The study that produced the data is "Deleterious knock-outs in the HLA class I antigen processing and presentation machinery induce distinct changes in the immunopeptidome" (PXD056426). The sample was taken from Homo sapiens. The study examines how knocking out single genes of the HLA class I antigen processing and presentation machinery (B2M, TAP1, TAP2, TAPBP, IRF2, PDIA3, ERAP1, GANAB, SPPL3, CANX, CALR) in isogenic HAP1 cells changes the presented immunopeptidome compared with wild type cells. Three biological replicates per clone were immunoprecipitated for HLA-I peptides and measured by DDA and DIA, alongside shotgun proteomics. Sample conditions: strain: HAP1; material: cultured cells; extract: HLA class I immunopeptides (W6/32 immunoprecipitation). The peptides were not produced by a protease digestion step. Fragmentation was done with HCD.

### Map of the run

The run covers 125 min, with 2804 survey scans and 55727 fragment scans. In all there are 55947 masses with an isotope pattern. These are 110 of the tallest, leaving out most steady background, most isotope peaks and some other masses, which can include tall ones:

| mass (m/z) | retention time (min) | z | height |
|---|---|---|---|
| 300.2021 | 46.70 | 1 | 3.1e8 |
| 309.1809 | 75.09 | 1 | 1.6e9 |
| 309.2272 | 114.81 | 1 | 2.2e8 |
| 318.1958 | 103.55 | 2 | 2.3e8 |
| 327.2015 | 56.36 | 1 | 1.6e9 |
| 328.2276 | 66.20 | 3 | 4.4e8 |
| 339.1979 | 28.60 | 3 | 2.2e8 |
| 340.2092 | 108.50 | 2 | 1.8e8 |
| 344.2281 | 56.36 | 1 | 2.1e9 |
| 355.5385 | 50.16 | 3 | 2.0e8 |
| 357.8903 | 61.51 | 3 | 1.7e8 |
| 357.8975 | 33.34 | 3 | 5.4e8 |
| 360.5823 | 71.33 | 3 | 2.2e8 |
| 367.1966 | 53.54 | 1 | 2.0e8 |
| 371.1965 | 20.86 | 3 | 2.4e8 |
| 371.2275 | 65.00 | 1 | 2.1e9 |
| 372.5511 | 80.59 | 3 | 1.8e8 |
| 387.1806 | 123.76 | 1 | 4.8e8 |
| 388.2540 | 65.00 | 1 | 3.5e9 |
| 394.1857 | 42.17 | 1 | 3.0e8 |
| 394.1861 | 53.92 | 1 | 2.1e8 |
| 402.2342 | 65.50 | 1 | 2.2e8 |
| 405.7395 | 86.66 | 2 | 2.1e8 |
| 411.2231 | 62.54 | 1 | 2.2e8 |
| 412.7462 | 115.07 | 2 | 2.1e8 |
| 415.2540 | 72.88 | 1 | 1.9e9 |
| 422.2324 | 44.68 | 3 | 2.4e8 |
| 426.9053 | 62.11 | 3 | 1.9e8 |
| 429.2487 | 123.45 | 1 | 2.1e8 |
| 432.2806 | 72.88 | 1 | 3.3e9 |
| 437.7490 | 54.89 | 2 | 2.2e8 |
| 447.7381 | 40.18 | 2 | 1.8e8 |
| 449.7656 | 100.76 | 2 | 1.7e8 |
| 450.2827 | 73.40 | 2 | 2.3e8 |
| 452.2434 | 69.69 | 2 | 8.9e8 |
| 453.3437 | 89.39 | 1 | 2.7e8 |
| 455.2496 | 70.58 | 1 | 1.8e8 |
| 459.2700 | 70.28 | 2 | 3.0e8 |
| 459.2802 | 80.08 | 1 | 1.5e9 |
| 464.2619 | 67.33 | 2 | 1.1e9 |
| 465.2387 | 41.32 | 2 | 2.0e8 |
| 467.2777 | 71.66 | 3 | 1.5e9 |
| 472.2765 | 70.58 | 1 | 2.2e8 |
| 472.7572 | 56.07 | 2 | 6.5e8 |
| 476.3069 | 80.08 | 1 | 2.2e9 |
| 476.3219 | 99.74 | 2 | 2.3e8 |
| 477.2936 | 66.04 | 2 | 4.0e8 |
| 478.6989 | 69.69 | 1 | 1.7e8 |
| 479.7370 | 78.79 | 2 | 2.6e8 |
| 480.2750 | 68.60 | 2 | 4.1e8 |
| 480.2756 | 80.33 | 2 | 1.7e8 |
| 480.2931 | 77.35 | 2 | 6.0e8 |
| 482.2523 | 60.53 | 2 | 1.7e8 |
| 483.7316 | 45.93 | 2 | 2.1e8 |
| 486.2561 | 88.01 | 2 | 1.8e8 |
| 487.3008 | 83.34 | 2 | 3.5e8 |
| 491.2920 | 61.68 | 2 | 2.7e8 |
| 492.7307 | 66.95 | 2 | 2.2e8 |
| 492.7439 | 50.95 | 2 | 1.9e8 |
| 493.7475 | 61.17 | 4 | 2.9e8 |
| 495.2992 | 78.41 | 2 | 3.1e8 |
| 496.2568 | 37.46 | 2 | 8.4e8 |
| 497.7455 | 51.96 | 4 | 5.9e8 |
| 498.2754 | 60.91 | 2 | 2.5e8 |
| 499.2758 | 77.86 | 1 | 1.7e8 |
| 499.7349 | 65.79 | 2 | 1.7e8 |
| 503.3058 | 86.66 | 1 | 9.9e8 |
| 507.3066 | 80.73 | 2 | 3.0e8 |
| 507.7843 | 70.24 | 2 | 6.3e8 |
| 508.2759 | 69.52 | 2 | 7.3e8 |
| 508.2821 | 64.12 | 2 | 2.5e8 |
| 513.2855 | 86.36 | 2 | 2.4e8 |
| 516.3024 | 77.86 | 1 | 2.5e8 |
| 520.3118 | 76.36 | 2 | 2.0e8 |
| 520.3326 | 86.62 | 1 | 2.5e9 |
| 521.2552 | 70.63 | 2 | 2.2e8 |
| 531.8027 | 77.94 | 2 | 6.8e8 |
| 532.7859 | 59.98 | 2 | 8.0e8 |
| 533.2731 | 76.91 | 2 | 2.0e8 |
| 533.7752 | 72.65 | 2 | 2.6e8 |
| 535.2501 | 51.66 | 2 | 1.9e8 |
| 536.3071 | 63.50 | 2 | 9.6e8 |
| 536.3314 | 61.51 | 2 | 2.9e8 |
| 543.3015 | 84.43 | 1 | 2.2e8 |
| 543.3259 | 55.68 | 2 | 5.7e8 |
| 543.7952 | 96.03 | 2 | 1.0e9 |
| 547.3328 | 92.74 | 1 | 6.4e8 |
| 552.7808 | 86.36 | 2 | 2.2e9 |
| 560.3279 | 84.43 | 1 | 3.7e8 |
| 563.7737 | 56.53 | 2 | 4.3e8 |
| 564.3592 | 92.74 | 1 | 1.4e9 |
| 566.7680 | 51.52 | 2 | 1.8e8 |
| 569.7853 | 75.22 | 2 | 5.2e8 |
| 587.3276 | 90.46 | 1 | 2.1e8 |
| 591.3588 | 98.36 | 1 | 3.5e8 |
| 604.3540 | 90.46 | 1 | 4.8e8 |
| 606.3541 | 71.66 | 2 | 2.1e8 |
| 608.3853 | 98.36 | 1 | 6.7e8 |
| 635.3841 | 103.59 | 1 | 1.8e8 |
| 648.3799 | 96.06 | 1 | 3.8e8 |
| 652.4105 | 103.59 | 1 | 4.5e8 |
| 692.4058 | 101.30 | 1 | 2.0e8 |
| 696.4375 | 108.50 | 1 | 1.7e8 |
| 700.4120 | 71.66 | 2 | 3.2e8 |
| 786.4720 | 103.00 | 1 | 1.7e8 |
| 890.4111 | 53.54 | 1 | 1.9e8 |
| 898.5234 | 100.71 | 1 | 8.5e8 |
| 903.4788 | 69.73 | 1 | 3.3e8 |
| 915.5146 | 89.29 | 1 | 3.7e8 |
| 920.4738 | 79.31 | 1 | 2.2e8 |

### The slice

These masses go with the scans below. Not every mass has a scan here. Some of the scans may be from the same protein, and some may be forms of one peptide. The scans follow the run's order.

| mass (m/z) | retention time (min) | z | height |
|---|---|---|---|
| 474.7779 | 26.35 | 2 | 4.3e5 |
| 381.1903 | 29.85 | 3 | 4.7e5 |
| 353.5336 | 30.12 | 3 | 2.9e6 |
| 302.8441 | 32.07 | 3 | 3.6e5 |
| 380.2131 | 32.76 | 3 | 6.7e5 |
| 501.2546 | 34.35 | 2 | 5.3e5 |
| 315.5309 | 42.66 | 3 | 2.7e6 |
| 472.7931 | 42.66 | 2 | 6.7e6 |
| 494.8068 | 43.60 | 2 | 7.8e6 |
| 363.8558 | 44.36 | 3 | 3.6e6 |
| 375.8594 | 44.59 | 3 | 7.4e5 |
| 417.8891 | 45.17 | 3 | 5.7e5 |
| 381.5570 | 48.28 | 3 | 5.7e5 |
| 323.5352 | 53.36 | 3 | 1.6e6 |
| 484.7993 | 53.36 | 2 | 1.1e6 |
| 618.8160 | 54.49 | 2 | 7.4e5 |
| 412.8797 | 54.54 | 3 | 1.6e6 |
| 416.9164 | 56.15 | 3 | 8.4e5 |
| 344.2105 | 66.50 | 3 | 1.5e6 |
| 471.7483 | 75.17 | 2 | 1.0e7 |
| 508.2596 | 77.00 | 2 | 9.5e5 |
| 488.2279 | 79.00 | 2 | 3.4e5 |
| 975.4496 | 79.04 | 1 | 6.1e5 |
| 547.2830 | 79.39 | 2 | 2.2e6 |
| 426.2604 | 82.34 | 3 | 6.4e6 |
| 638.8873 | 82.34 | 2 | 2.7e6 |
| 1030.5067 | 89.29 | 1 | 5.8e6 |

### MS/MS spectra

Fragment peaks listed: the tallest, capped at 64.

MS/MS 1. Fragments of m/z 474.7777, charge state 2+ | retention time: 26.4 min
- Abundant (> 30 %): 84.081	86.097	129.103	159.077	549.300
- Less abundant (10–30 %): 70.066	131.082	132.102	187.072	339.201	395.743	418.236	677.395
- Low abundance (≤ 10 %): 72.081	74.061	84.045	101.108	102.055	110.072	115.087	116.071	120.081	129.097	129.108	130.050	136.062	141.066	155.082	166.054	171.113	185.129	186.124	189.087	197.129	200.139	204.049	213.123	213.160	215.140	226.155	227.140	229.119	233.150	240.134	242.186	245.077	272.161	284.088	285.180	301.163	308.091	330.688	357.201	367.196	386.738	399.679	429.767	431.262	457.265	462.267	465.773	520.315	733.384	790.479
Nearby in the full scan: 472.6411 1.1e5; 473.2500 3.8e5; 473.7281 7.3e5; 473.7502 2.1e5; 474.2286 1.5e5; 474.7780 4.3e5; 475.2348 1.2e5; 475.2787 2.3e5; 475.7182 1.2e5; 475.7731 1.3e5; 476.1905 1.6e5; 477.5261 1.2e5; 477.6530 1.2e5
Call: SALKSSRSL (firm)
What each peak is: 549.300 -> y5, 86.097 -> L/I immonium, 159.077 -> b2, 84.081 -> K-NH3 immonium, 677.395 -> y6, 339.201 -> y6++, 395.743 -> y7++, 131.082 -> a2, 132.102 -> y1, 141.066 -> b2-H2O, 242.186 -> int. LK, 790.479 -> y7, 462.267 -> y4, 431.262 -> y8++, 101.108 -> K immonium, 330.688 -> y6-NH3++, 272.161 -> b3, 185.129 -> int. AL, 465.773 -> precursor-H2O++, 386.738 -> y7-H2O++, 357.201 -> b7-NH3++

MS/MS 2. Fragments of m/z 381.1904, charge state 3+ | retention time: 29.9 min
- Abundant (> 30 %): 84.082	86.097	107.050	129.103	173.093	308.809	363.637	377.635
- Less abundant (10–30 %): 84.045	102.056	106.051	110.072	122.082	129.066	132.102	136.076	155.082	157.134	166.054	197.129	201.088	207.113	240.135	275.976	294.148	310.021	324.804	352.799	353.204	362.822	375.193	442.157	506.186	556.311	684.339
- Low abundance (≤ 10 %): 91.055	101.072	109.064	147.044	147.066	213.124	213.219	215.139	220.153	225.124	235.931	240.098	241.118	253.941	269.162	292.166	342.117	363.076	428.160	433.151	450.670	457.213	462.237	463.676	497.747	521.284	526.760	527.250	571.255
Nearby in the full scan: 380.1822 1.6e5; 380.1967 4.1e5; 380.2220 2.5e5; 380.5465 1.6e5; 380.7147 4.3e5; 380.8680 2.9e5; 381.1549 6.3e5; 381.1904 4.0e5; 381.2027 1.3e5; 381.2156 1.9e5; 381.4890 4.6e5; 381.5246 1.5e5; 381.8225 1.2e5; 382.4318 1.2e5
Call: AEEKLNYKM(ox) (firm)
What each peak is: 84.082 -> K-NH3 immonium, 86.097 -> L/I immonium, 173.093 -> a2, 102.056 -> E immonium, 84.045 -> E-H2O immonium, 166.054 -> y1, 201.088 -> b2, 136.076 -> Y immonium, 294.148 -> y2, 684.339 -> y5, 462.237 -> y7-H2O++, 571.255 -> y4, 457.213 -> y3, 527.250 -> y8-NH3++, 526.760 -> y8-H2O++

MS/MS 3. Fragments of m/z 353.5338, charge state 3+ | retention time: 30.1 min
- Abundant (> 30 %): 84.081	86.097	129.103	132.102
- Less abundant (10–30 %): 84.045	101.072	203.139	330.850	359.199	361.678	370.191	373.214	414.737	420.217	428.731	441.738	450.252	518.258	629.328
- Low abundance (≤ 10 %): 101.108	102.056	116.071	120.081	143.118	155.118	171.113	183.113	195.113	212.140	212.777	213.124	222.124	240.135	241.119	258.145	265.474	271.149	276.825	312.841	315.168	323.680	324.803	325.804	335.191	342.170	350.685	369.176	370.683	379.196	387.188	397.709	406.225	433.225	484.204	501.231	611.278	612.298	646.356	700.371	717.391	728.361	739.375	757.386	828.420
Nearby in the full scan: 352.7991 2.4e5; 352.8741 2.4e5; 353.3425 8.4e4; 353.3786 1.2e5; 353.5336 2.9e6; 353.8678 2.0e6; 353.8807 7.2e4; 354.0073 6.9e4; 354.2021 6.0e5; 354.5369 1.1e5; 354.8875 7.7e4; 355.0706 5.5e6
Call: KEENKQVAL (firm)
What each peak is: 86.097 -> L/I immonium, 132.102 -> y1, 84.081 -> K-NH3 immonium, 629.328 -> b5, 101.072 -> Q immonium, 370.191 -> b6-H2O++, 203.139 -> y2, 428.731 -> b7++, 84.045 -> E-H2O immonium, 420.217 -> b7-NH3++, 370.683 -> b6-NH3++, 379.196 -> b6++, 240.135 -> b2-H2O, 501.231 -> b4, 484.204 -> b4-NH3, 387.188 -> b3, 102.056 -> E immonium, 757.386 -> b6, 739.375 -> b6-H2O, 369.176 -> b3-H2O, 143.118 -> int. VA-CO, 258.145 -> b2, 241.119 -> b2-NH3, 171.113 -> int. VA, 101.108 -> a1, 612.298 -> b5-NH3, 315.168 -> b5++

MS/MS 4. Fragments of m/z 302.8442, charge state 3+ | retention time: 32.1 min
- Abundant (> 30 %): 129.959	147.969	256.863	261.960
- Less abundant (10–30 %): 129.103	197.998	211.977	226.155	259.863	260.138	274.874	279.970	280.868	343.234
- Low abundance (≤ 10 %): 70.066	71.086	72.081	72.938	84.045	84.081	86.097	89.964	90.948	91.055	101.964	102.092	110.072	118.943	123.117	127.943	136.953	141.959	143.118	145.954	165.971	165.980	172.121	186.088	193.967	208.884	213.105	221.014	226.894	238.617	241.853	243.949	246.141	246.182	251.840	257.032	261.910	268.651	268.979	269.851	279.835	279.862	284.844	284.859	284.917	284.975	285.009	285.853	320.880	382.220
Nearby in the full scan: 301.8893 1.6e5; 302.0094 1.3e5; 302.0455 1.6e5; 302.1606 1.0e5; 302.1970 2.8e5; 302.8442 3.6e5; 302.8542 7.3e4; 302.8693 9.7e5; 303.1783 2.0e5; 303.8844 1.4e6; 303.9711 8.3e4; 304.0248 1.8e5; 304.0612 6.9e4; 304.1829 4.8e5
Call: GLHGQAPKV (tentative)
What each peak is: 343.234 -> y3, 110.072 -> H immonium, 70.066 -> P immonium, 86.097 -> L/I immonium, 246.182 -> y2, 246.141 -> y7+++, 143.118 -> a2, 172.121 -> y3++, 84.045 -> Q-NH3 immonium, 72.081 -> V immonium, 84.081 -> K-NH3 immonium, 238.617 -> b5-NH3++

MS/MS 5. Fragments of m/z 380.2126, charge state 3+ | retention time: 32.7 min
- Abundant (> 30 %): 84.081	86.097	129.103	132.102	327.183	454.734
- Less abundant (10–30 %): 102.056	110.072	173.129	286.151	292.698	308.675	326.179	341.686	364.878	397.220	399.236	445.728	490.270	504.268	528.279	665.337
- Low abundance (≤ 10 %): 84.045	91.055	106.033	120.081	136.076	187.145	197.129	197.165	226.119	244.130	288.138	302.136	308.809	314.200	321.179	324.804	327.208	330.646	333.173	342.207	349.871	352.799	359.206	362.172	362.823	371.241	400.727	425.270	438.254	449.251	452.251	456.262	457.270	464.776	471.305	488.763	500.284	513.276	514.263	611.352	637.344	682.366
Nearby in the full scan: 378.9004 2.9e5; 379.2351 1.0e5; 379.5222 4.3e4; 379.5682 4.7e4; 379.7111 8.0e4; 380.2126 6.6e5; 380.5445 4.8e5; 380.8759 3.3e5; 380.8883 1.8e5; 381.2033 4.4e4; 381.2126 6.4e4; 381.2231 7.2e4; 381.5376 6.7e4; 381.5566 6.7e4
Call: RELEHKDVL (firm)
What each peak is: 86.097 -> L/I immonium, 454.734 -> b7++, 132.102 -> y1, 84.081 -> K-NH3 immonium, 110.072 -> H immonium, 445.728 -> b7-H2O++, 397.220 -> b6++, 504.268 -> b8++, 528.279 -> b4, 665.337 -> b5, 399.236 -> b3, 286.151 -> b2, 102.056 -> E immonium, 84.045 -> E-H2O immonium, 500.284 -> a4, 457.270 -> y4-NH3, 244.130 -> int. KD, 637.344 -> a5, 333.173 -> b5++, 371.241 -> a3, 611.352 -> y5

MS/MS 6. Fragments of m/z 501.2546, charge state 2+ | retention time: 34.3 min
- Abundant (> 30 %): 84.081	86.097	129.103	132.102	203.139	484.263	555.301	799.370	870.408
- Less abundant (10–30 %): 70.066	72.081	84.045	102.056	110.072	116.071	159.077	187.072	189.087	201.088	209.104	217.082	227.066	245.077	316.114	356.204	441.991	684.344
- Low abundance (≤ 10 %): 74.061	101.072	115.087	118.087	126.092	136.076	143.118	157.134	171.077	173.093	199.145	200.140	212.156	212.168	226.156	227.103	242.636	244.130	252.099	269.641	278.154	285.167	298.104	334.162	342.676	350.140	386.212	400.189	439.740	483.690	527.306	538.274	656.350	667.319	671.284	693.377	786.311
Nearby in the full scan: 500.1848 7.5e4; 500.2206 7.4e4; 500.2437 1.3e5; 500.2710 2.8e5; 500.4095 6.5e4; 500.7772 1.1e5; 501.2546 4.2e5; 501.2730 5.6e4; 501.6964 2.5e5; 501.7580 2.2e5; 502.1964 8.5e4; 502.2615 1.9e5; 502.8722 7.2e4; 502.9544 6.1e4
Call: RQAQAEDAL (firm)
What each peak is: 799.370 -> b7, 132.102 -> y1, 86.097 -> L/I immonium, 484.263 -> b4, 555.301 -> b5, 870.408 -> b8, 203.139 -> y2, 684.344 -> b6, 187.072 -> int. DA, 217.082 -> int. ED-CO, 102.056 -> E immonium, 316.114 -> int. AED, 245.077 -> int. ED, 159.077 -> int. DA-CO, 201.088 -> int. AE, 356.204 -> b3, 84.045 -> E-H2O immonium, 227.066 -> int. ED-H2O, 173.093 -> int. AE-CO, 527.306 -> a5, 242.636 -> b4++, 285.167 -> b2, 400.189 -> b7++, 278.154 -> b5++, 656.350 -> a6, 298.104 -> int. AED-H2O, 269.641 -> b5-NH3++, 538.274 -> b5-NH3, 667.319 -> b6-NH3, 101.072 -> Q immonium, 342.676 -> b6++, 334.162 -> b6-NH3++

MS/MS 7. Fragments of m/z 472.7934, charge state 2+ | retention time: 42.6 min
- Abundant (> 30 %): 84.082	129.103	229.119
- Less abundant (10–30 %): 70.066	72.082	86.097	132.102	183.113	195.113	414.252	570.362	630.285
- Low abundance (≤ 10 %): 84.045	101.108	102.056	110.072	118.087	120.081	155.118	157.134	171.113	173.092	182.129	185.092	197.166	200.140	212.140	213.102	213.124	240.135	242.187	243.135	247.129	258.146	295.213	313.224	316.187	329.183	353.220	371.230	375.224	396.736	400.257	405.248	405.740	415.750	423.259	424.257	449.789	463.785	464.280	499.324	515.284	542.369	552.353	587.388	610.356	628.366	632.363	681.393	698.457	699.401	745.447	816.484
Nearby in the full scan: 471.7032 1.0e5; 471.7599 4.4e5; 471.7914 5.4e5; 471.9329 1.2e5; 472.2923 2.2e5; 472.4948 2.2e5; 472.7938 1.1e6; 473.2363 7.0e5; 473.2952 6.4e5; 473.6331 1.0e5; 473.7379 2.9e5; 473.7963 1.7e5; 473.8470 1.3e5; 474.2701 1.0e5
Call: KAIGSLKEV (firm)
What each peak is: 84.082 -> K-NH3 immonium, 229.119 -> y2-H2O, 86.097 -> L/I immonium, 72.082 -> V immonium, 183.113 -> b2-NH3, 570.362 -> b6, 414.252 -> b8++, 698.457 -> b7, 375.224 -> y3, 200.140 -> b2, 745.447 -> y7, 102.056 -> E immonium, 118.087 -> y1, 632.363 -> y6, 405.248 -> b8-H2O++, 101.108 -> a1, 464.280 -> precursor-NH3++, 405.740 -> b8-NH3++, 313.224 -> b3, 816.484 -> y8, 240.135 -> int. IGS-H2O, 295.213 -> b3-H2O, 258.146 -> int. IGS, 542.369 -> a6, 371.230 -> int. LKE, 463.785 -> precursor-H2O++, 353.220 -> b4-NH3, 329.183 -> int. AIGS, 182.129 -> b2-H2O, 552.353 -> b6-H2O, 84.045 -> E-H2O immonium, 247.129 -> y2

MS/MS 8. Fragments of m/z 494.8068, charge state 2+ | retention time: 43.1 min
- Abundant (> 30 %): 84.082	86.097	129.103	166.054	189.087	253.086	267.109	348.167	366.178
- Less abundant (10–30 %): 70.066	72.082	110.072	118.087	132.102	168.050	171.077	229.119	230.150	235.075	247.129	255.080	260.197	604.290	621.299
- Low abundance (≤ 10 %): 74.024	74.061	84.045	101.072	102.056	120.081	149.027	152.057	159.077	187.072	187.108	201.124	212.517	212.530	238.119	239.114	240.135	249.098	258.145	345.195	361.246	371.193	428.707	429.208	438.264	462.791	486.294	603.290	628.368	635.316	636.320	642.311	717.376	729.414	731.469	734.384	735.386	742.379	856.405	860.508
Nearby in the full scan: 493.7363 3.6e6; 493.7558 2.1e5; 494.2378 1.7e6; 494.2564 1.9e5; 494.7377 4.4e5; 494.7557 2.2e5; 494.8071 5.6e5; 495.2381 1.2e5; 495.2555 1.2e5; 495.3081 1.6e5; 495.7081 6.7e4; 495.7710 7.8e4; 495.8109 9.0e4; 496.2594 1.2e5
Call: KEVATVTKL (fair); KEILSGTKL (speculative)
What each peak is (best match): 86.097 -> L/I immonium, 84.082 -> K-NH3 immonium, 132.102 -> y1, 72.082 -> V immonium, 230.150 -> a2, 260.197 -> y2, 731.469 -> y7, 102.056 -> E immonium, 240.135 -> b2-H2O, 361.246 -> y3, 628.368 -> b6, 486.294 -> precursor-NH3++, 729.414 -> b7, 84.045 -> E-H2O immonium, 74.061 -> T immonium, 258.145 -> b2, 860.508 -> y8

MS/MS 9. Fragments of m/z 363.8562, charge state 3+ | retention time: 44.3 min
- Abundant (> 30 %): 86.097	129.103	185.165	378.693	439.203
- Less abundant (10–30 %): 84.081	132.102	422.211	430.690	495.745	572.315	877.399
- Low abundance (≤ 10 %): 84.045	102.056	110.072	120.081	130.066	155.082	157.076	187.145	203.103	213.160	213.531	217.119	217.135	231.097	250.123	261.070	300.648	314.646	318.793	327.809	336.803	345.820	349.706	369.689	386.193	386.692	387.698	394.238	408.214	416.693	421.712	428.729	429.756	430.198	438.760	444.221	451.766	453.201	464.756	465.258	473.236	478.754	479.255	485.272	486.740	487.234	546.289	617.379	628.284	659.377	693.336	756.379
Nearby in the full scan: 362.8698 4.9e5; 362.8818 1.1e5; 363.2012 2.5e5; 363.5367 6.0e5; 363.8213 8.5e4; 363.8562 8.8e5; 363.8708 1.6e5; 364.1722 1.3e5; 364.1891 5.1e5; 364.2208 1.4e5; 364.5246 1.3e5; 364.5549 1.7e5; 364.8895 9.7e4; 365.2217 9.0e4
Call: none found

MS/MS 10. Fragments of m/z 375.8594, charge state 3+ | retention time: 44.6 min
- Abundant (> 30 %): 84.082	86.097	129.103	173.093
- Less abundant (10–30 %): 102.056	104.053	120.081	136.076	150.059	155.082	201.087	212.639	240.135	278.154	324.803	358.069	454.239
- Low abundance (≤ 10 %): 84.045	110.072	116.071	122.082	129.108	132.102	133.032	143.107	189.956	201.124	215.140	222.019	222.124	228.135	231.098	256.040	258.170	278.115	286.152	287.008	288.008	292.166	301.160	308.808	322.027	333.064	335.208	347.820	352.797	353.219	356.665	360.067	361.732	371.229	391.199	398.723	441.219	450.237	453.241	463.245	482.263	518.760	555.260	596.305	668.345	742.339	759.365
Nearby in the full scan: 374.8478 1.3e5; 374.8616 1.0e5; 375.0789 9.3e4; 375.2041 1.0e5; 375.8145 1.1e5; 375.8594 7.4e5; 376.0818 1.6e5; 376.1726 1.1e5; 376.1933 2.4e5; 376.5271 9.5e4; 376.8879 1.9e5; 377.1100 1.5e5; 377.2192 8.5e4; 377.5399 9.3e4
Relative to scan 2, this peptide measures about 15.99 Da lighter. Recurring here: scan 2's b2. Shifted by that mass: that scan's y1 to 150.059, y2 to 278.154, y3 to 441.219, y4 to 555.260, y5 to 668.345.
Call: AEEKLNYKM (firm)
What each peak is: 173.093 -> a2, 86.097 -> L/I immonium, 84.082 -> K-NH3 immonium, 102.056 -> E immonium, 150.059 -> y1, 136.076 -> Y immonium, 201.087 -> b2, 278.154 -> y2, 104.053 -> M immonium, 454.239 -> y7-H2O++, 518.760 -> y8-H2O++, 84.045 -> E-H2O immonium, 555.260 -> y4, 668.345 -> y5, 353.219 -> int. EKL-H2O, 398.723 -> y6++, 441.219 -> y3, 463.245 -> y7++, 391.199 -> int. LNY, 371.229 -> int. EKL

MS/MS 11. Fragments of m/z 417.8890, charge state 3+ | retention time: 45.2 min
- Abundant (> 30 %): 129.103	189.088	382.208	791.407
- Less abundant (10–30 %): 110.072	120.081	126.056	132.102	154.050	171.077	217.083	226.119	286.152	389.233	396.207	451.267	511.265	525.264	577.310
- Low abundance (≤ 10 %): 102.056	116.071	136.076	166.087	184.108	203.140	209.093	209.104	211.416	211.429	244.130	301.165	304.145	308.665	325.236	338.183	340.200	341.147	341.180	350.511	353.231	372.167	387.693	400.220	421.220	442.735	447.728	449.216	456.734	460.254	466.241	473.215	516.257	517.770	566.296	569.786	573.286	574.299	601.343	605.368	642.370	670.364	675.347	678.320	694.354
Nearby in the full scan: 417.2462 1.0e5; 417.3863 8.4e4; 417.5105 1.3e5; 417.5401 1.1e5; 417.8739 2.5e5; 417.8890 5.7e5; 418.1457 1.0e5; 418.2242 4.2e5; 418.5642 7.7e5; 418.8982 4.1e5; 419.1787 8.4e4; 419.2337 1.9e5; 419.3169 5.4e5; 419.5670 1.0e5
Call: REYKTSFHAL (firm)
What each peak is: 110.072 -> H immonium, 120.081 -> F immonium, 525.264 -> b8++, 132.102 -> y1, 577.310 -> b4, 286.152 -> b2, 516.257 -> b8-H2O++, 421.220 -> a3, 449.216 -> b3, 203.140 -> y2, 136.076 -> Y immonium, 340.200 -> y3, 102.056 -> E immonium, 574.299 -> y5, 372.167 -> int. SFH, 447.728 -> b7-H2O++, 675.347 -> y6, 456.734 -> b7++, 473.215 -> int. TSFH

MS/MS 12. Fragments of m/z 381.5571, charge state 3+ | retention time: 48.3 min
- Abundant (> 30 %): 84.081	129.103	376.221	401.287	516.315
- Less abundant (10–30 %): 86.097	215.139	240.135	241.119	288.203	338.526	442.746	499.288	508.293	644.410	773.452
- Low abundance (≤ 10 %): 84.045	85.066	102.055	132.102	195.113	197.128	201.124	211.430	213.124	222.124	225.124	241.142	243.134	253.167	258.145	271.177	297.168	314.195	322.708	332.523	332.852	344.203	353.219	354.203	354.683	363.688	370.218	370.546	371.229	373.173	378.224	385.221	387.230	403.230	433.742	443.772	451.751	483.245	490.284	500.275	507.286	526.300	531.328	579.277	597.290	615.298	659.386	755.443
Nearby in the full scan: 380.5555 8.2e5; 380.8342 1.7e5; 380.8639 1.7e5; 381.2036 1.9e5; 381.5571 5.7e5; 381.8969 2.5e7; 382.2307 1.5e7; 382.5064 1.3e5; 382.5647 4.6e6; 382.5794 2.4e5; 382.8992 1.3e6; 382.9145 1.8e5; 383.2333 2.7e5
Call: QQIEKDILR (firm)
What each peak is: 84.081 -> K-NH3 immonium, 516.315 -> y4, 401.287 -> y3, 499.288 -> y4-NH3, 288.203 -> y2, 86.097 -> L/I immonium, 773.452 -> y6, 644.410 -> y5, 102.055 -> E immonium, 378.224 -> y6-H2O++, 443.772 -> y7++, 371.229 -> int. IEK, 322.708 -> y5++, 387.230 -> y6++, 314.195 -> y5-NH3++, 84.045 -> E-H2O immonium, 271.177 -> y2-NH3, 755.443 -> y6-H2O, 353.219 -> int. IEK-H2O, 373.173 -> int. EKD

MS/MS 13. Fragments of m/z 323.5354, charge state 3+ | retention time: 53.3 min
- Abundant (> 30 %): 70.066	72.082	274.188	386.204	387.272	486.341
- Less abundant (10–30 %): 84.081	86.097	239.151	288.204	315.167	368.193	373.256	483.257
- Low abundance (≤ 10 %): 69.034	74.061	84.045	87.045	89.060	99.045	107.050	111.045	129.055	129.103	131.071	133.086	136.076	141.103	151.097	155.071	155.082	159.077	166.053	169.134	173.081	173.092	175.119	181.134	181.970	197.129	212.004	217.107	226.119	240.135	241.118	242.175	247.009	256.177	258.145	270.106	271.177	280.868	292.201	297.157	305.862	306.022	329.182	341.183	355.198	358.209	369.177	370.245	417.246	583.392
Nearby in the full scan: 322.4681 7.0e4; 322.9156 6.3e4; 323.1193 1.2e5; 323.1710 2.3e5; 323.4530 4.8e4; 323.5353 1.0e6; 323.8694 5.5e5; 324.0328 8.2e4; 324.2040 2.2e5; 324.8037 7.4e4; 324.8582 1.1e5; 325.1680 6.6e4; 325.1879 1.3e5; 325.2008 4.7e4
Call: KEAGPVVRL (firm)
What each peak is: 70.066 -> P immonium, 387.272 -> y3, 386.204 -> b4, 486.341 -> y4, 72.082 -> V immonium, 84.081 -> K-NH3 immonium, 288.204 -> y2, 483.257 -> b5, 368.193 -> b4-H2O, 86.097 -> L/I immonium, 271.177 -> y2-NH3, 369.177 -> b4-NH3, 258.145 -> b2, 256.177 -> int. VR, 292.201 -> y5++, 240.135 -> b2-H2O, 329.182 -> b3, 169.134 -> int. PV-CO, 358.209 -> a4, 226.119 -> int. AGP, 84.045 -> E-H2O immonium, 155.082 -> int. GP, 370.245 -> y3-NH3, 583.392 -> y5, 241.118 -> b2-NH3, 197.129 -> int. PV

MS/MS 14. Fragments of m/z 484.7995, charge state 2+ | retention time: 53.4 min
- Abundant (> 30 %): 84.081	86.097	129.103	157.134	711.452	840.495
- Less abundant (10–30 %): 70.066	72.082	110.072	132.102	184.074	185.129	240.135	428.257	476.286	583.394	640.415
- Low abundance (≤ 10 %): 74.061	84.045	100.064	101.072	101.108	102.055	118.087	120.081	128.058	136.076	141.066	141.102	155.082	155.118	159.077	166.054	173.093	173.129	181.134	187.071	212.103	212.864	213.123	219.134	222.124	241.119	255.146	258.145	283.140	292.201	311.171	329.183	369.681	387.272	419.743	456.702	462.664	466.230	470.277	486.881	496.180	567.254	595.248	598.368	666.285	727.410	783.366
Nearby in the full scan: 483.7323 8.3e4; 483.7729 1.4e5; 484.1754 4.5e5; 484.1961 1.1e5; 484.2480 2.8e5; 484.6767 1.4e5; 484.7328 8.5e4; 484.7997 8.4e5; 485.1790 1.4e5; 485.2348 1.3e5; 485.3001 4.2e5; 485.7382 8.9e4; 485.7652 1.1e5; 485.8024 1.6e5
Same neutral mass as scan 13, at another charge and at about the same time. Recurring here: scan 13's b2, b3, y3, y5 and y5++.
Call: KEAGPVVRL (firm)
What each peak is: 84.081 -> K-NH3 immonium, 711.452 -> y7, 86.097 -> L/I immonium, 840.495 -> y8, 240.135 -> b2-H2O, 72.082 -> V immonium, 476.286 -> precursor-NH3++, 640.415 -> y6, 70.066 -> P immonium, 583.394 -> y5, 132.102 -> y1, 241.119 -> b2-NH3, 101.108 -> a1, 258.145 -> b2, 84.045 -> E-H2O immonium, 102.055 -> E immonium, 329.183 -> b3, 311.171 -> b3-H2O, 466.230 -> b5-NH3, 292.201 -> y5++, 387.272 -> y3, 155.082 -> int. GP

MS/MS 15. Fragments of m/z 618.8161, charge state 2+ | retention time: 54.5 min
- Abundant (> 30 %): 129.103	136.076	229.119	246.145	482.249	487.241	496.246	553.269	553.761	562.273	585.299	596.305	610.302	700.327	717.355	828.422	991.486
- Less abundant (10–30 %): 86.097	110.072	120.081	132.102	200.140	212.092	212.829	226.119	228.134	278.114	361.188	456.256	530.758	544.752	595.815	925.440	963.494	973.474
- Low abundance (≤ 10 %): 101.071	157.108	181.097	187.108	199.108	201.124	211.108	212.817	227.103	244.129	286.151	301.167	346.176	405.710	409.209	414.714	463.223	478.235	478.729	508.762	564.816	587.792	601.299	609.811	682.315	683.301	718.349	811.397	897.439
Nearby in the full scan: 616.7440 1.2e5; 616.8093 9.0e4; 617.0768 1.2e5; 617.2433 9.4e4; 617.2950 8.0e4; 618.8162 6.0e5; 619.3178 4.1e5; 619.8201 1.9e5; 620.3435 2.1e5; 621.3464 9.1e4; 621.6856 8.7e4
Call: REGLEDKYNL (firm)
What each peak is: 700.327 -> b6, 487.241 -> b8-H2O++, 828.422 -> b7, 136.076 -> Y immonium, 496.246 -> b8++, 553.269 -> b9++, 585.299 -> b5, 610.302 -> precursor-NH3++, 246.145 -> y2, 991.486 -> b8, 229.119 -> y2-NH3, 86.097 -> L/I immonium, 278.114 -> int. YN, 456.256 -> b4, 963.494 -> a8, 544.752 -> b9-NH3++, 973.474 -> b8-H2O, 228.134 -> y2-H2O, 132.102 -> y1, 811.397 -> b7-NH3, 244.129 -> int. DK, 409.209 -> y3, 683.301 -> b6-NH3, 682.315 -> b6-H2O, 414.714 -> b7++, 609.811 -> precursor-H2O++, 286.151 -> b2, 405.710 -> b7-H2O++

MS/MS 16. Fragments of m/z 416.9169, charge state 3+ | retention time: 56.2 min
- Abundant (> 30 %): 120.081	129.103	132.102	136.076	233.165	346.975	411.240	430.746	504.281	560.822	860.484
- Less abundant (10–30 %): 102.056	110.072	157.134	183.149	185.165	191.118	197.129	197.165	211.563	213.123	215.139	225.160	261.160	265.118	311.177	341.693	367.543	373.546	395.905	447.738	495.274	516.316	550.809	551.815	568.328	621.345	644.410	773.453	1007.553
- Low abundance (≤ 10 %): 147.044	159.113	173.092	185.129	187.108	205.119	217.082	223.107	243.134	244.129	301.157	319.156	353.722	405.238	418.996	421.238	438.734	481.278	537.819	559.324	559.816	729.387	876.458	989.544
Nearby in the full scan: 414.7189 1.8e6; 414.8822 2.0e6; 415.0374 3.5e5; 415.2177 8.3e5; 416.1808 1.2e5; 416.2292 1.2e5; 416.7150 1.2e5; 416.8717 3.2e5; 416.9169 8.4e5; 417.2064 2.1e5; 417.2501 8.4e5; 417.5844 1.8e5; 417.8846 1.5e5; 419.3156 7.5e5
Call: KLFSEKRVEL (firm)
What each peak is: 504.281 -> y8++, 560.822 -> y9++, 411.240 -> precursor-NH3+++, 120.081 -> F immonium, 132.102 -> y1, 860.484 -> y7, 233.165 -> int. LF-CO, 430.746 -> y7++, 495.274 -> y8-H2O++, 102.056 -> E immonium, 644.410 -> y5, 516.316 -> y4, 551.815 -> y9-H2O++, 1007.553 -> y8, 773.453 -> y6, 225.160 -> b2-NH3, 261.160 -> int. LF, 550.809 -> b9-NH3++, 559.324 -> b9++, 243.134 -> y2-H2O, 217.082 -> int. SE, 989.544 -> y8-H2O

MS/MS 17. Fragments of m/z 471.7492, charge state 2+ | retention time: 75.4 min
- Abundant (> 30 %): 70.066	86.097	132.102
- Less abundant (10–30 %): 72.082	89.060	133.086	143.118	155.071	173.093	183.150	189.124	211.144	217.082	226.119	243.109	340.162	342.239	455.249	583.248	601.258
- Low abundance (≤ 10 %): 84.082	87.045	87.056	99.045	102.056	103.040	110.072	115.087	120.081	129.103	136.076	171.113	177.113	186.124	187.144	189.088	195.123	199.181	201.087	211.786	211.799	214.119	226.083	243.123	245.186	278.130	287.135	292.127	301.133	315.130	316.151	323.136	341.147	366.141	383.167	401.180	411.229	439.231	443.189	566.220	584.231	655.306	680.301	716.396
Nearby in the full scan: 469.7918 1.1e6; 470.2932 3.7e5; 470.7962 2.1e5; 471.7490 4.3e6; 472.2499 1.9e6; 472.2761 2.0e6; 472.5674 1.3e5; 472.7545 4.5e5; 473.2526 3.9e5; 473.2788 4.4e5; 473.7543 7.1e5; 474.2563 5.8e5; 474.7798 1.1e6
Call: AENQGTPLL (firm)
What each peak is: 86.097 -> L/I immonium, 132.102 -> y1, 70.066 -> P immonium, 211.144 -> int. PL, 342.239 -> y3, 183.150 -> int. PL-CO, 583.248 -> b6-H2O, 601.258 -> b6, 243.109 -> int. NQ, 173.093 -> a2, 201.087 -> b2, 245.186 -> y2, 584.231 -> b6-NH3, 102.056 -> E immonium, 87.056 -> N immonium, 287.135 -> a3, 315.130 -> b3, 443.189 -> b4, 401.180 -> int. NQGT, 680.301 -> b7-H2O

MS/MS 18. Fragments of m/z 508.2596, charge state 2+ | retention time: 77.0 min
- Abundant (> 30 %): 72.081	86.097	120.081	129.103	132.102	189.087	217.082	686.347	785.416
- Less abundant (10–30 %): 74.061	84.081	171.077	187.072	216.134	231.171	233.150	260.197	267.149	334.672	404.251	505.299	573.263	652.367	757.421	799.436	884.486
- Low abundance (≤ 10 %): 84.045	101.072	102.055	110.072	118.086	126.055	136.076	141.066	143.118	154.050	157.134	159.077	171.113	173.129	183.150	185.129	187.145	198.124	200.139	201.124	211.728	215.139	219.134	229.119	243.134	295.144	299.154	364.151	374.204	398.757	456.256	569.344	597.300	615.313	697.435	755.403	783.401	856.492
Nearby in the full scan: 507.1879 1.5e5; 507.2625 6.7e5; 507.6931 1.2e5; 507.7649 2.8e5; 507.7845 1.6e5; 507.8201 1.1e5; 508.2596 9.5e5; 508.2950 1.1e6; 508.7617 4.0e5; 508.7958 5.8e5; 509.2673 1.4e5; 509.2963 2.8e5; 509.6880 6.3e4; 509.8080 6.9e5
Call: SEFFTGSKL (firm)
What each peak is: 86.097 -> L/I immonium, 217.082 -> b2, 189.087 -> a2, 132.102 -> y1, 120.081 -> F immonium, 505.299 -> y5, 799.436 -> y7, 652.367 -> y6, 260.197 -> y2, 404.251 -> y4, 74.061 -> T immonium, 84.081 -> K-NH3 immonium, 364.151 -> b3, 102.055 -> E immonium, 84.045 -> E-H2O immonium, 374.204 -> int. TGSK

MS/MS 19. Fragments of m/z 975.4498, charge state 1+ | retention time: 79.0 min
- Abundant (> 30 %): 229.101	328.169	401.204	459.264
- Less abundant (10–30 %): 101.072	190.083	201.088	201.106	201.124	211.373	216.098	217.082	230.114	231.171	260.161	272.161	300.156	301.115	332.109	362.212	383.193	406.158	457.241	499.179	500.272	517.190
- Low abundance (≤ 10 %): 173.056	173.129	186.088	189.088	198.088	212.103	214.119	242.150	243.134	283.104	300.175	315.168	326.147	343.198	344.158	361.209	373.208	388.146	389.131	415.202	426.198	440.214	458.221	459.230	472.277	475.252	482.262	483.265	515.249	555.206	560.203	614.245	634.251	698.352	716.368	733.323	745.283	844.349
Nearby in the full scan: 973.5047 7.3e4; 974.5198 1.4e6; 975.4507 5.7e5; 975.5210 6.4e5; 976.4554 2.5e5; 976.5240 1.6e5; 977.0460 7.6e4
Call: SEDGQPMVL (firm)
What each peak is: 459.264 -> y4, 328.169 -> int. PMV, 301.115 -> int. DGQ, 217.082 -> b2, 231.171 -> y2, 332.109 -> b3, 101.072 -> Q immonium, 499.179 -> b5-H2O, 517.190 -> b5, 362.212 -> y3, 389.131 -> b4, 745.283 -> b7, 189.088 -> a2, 844.349 -> b8, 614.245 -> b6

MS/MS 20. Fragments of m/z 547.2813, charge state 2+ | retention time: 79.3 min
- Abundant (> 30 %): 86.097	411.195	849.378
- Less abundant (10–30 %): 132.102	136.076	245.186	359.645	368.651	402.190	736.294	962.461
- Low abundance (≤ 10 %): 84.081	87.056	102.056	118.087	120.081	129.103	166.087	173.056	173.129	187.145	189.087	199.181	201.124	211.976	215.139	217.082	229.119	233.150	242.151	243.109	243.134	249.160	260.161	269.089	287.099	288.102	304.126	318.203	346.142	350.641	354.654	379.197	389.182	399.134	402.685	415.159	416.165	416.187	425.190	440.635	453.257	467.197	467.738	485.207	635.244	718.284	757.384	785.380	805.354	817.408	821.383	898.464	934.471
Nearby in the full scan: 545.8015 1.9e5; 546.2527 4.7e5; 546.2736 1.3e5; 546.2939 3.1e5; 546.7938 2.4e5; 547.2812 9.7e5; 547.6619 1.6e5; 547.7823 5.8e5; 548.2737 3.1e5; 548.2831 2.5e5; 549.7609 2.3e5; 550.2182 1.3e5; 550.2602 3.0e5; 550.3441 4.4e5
Call: SEDRM(ox)TLLL (firm)
What each peak is: 86.097 -> L/I immonium, 849.378 -> b7, 132.102 -> y1, 736.294 -> b6, 245.186 -> y2, 962.461 -> b8, 359.645 -> b6-H2O++, 368.651 -> b6++, 785.380 -> b7-CH4SO, 821.383 -> a7, 189.087 -> a2, 217.082 -> b2, 416.187 -> b7-H2O++, 718.284 -> b6-H2O, 898.464 -> b8-CH4SO, 215.139 -> int. TL, 425.190 -> b7++, 102.056 -> E immonium, 934.471 -> a8, 635.244 -> b5, 187.145 -> int. TL-CO

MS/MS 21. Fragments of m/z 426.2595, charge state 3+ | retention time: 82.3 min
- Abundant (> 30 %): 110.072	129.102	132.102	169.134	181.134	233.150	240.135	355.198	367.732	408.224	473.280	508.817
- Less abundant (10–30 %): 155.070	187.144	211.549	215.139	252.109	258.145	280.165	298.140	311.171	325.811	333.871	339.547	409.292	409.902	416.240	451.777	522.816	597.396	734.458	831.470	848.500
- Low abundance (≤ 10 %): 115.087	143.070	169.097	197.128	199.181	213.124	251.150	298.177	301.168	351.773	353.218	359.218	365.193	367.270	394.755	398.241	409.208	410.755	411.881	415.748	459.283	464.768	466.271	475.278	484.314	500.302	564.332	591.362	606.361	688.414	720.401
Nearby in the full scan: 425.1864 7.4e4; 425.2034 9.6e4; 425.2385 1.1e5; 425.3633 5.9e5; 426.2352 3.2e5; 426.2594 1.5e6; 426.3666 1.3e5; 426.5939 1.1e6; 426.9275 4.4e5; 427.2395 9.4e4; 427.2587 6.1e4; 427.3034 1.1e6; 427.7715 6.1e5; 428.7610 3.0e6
Call: KELILHNPVTL (firm)
What each peak is: 132.102 -> y1, 233.150 -> y2, 473.280 -> b8++, 169.134 -> int. PV-CO, 367.732 -> b6++, 110.072 -> H immonium, 240.135 -> b2-H2O, 848.500 -> b7, 252.109 -> int. HN, 734.458 -> b6, 215.139 -> y2-H2O, 311.171 -> int. NPV, 416.240 -> b7-NH3++, 280.165 -> int. PVT-H2O, 597.396 -> b5, 522.816 -> b9++, 831.470 -> b7-NH3, 258.145 -> b2, 298.177 -> int. PVT, 464.768 -> b8-NH3++, 251.150 -> int. LH, 365.193 -> int. LHN, 197.128 -> int. PV, 484.314 -> b4, 415.748 -> b7-H2O++, 359.218 -> b6-NH3++, 353.218 -> b3-H2O, 564.332 -> b10-H2O++

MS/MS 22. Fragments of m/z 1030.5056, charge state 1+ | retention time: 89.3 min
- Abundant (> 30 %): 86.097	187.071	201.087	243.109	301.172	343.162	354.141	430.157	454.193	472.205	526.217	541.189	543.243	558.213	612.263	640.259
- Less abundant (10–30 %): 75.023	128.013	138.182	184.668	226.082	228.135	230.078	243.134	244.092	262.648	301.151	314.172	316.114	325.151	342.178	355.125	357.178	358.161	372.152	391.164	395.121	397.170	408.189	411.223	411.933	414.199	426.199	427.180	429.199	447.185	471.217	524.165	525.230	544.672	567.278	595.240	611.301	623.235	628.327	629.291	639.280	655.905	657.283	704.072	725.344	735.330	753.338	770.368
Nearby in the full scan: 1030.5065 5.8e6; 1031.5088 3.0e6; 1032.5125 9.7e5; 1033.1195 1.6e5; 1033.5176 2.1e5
Call: GEENQVLEL (good)
What each peak is: 640.259 -> b6-NH3, 430.157 -> b4, 541.189 -> b5-NH3, 86.097 -> L/I immonium, 187.071 -> b2, 558.213 -> b5, 354.141 -> int. ENQ-H2O, 243.134 -> y2-H2O, 657.283 -> b6, 372.152 -> int. ENQ, 316.114 -> b3, 629.291 -> a6, 342.178 -> int. NQV, 753.338 -> b7-NH3, 471.217 -> int. ENQV, 770.368 -> b7

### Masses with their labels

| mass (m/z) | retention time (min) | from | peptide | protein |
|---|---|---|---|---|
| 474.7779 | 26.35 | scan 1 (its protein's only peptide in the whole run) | SALKSSRSL | MRPL47 (rests on one peptide) |
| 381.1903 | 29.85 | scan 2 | AEEKLNYKM(ox) | STMN3 |
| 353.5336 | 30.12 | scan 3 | KEENKQVAL | TOP1MT |
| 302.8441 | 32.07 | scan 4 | GLHGQAPKV (only a guess) | GTF2IRD1, if the peptide is right |
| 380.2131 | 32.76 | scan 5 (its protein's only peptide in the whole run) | RELEHKDVL | DIXDC1 (rests on one peptide) |
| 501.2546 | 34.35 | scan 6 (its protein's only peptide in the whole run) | RQAQAEDAL | CENPX (rests on one peptide) |
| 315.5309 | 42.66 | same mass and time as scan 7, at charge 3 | KAIGSLKEV | ECT2 |
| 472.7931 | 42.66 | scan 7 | KAIGSLKEV | ECT2 |
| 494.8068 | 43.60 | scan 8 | KEVATVTKL (uncertain) | POLR3E, if the peptide is right |
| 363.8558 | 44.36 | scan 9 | unknown | - |
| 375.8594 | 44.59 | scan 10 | AEEKLNYKM | STMN3 |
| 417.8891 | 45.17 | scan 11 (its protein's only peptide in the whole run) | REYKTSFHAL | SLC25A11 (rests on one peptide) |
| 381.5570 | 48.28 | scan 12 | QQIEKDILR | APC |
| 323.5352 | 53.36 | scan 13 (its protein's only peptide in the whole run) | KEAGPVVRL | DLG3 (rests on one peptide) |
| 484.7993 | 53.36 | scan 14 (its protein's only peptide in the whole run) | KEAGPVVRL | DLG3 (rests on one peptide) |
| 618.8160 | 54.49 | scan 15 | REGLEDKYNL | PIH1D1 |
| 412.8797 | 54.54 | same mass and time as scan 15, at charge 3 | REGLEDKYNL | PIH1D1 |
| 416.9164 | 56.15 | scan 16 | KLFSEKRVEL | MCM4 |
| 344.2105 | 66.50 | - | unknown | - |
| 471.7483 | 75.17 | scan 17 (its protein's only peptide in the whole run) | AENQGTPLL | ARL4C (rests on one peptide) |
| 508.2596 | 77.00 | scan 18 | SEFFTGSKL | SDF4 |
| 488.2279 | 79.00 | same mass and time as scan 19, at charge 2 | SEDGQPMVL | KDM3B |
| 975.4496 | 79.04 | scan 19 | SEDGQPMVL | KDM3B |
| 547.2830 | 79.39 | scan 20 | SEDRM(ox)TLLL | CENPH |
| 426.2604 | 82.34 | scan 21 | KELILHNPVTL | DDX56 |
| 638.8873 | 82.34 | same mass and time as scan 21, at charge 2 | KELILHNPVTL | DDX56 |
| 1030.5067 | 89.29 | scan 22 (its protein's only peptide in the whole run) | GEENQVLEL | MED4 (rests on one peptide) |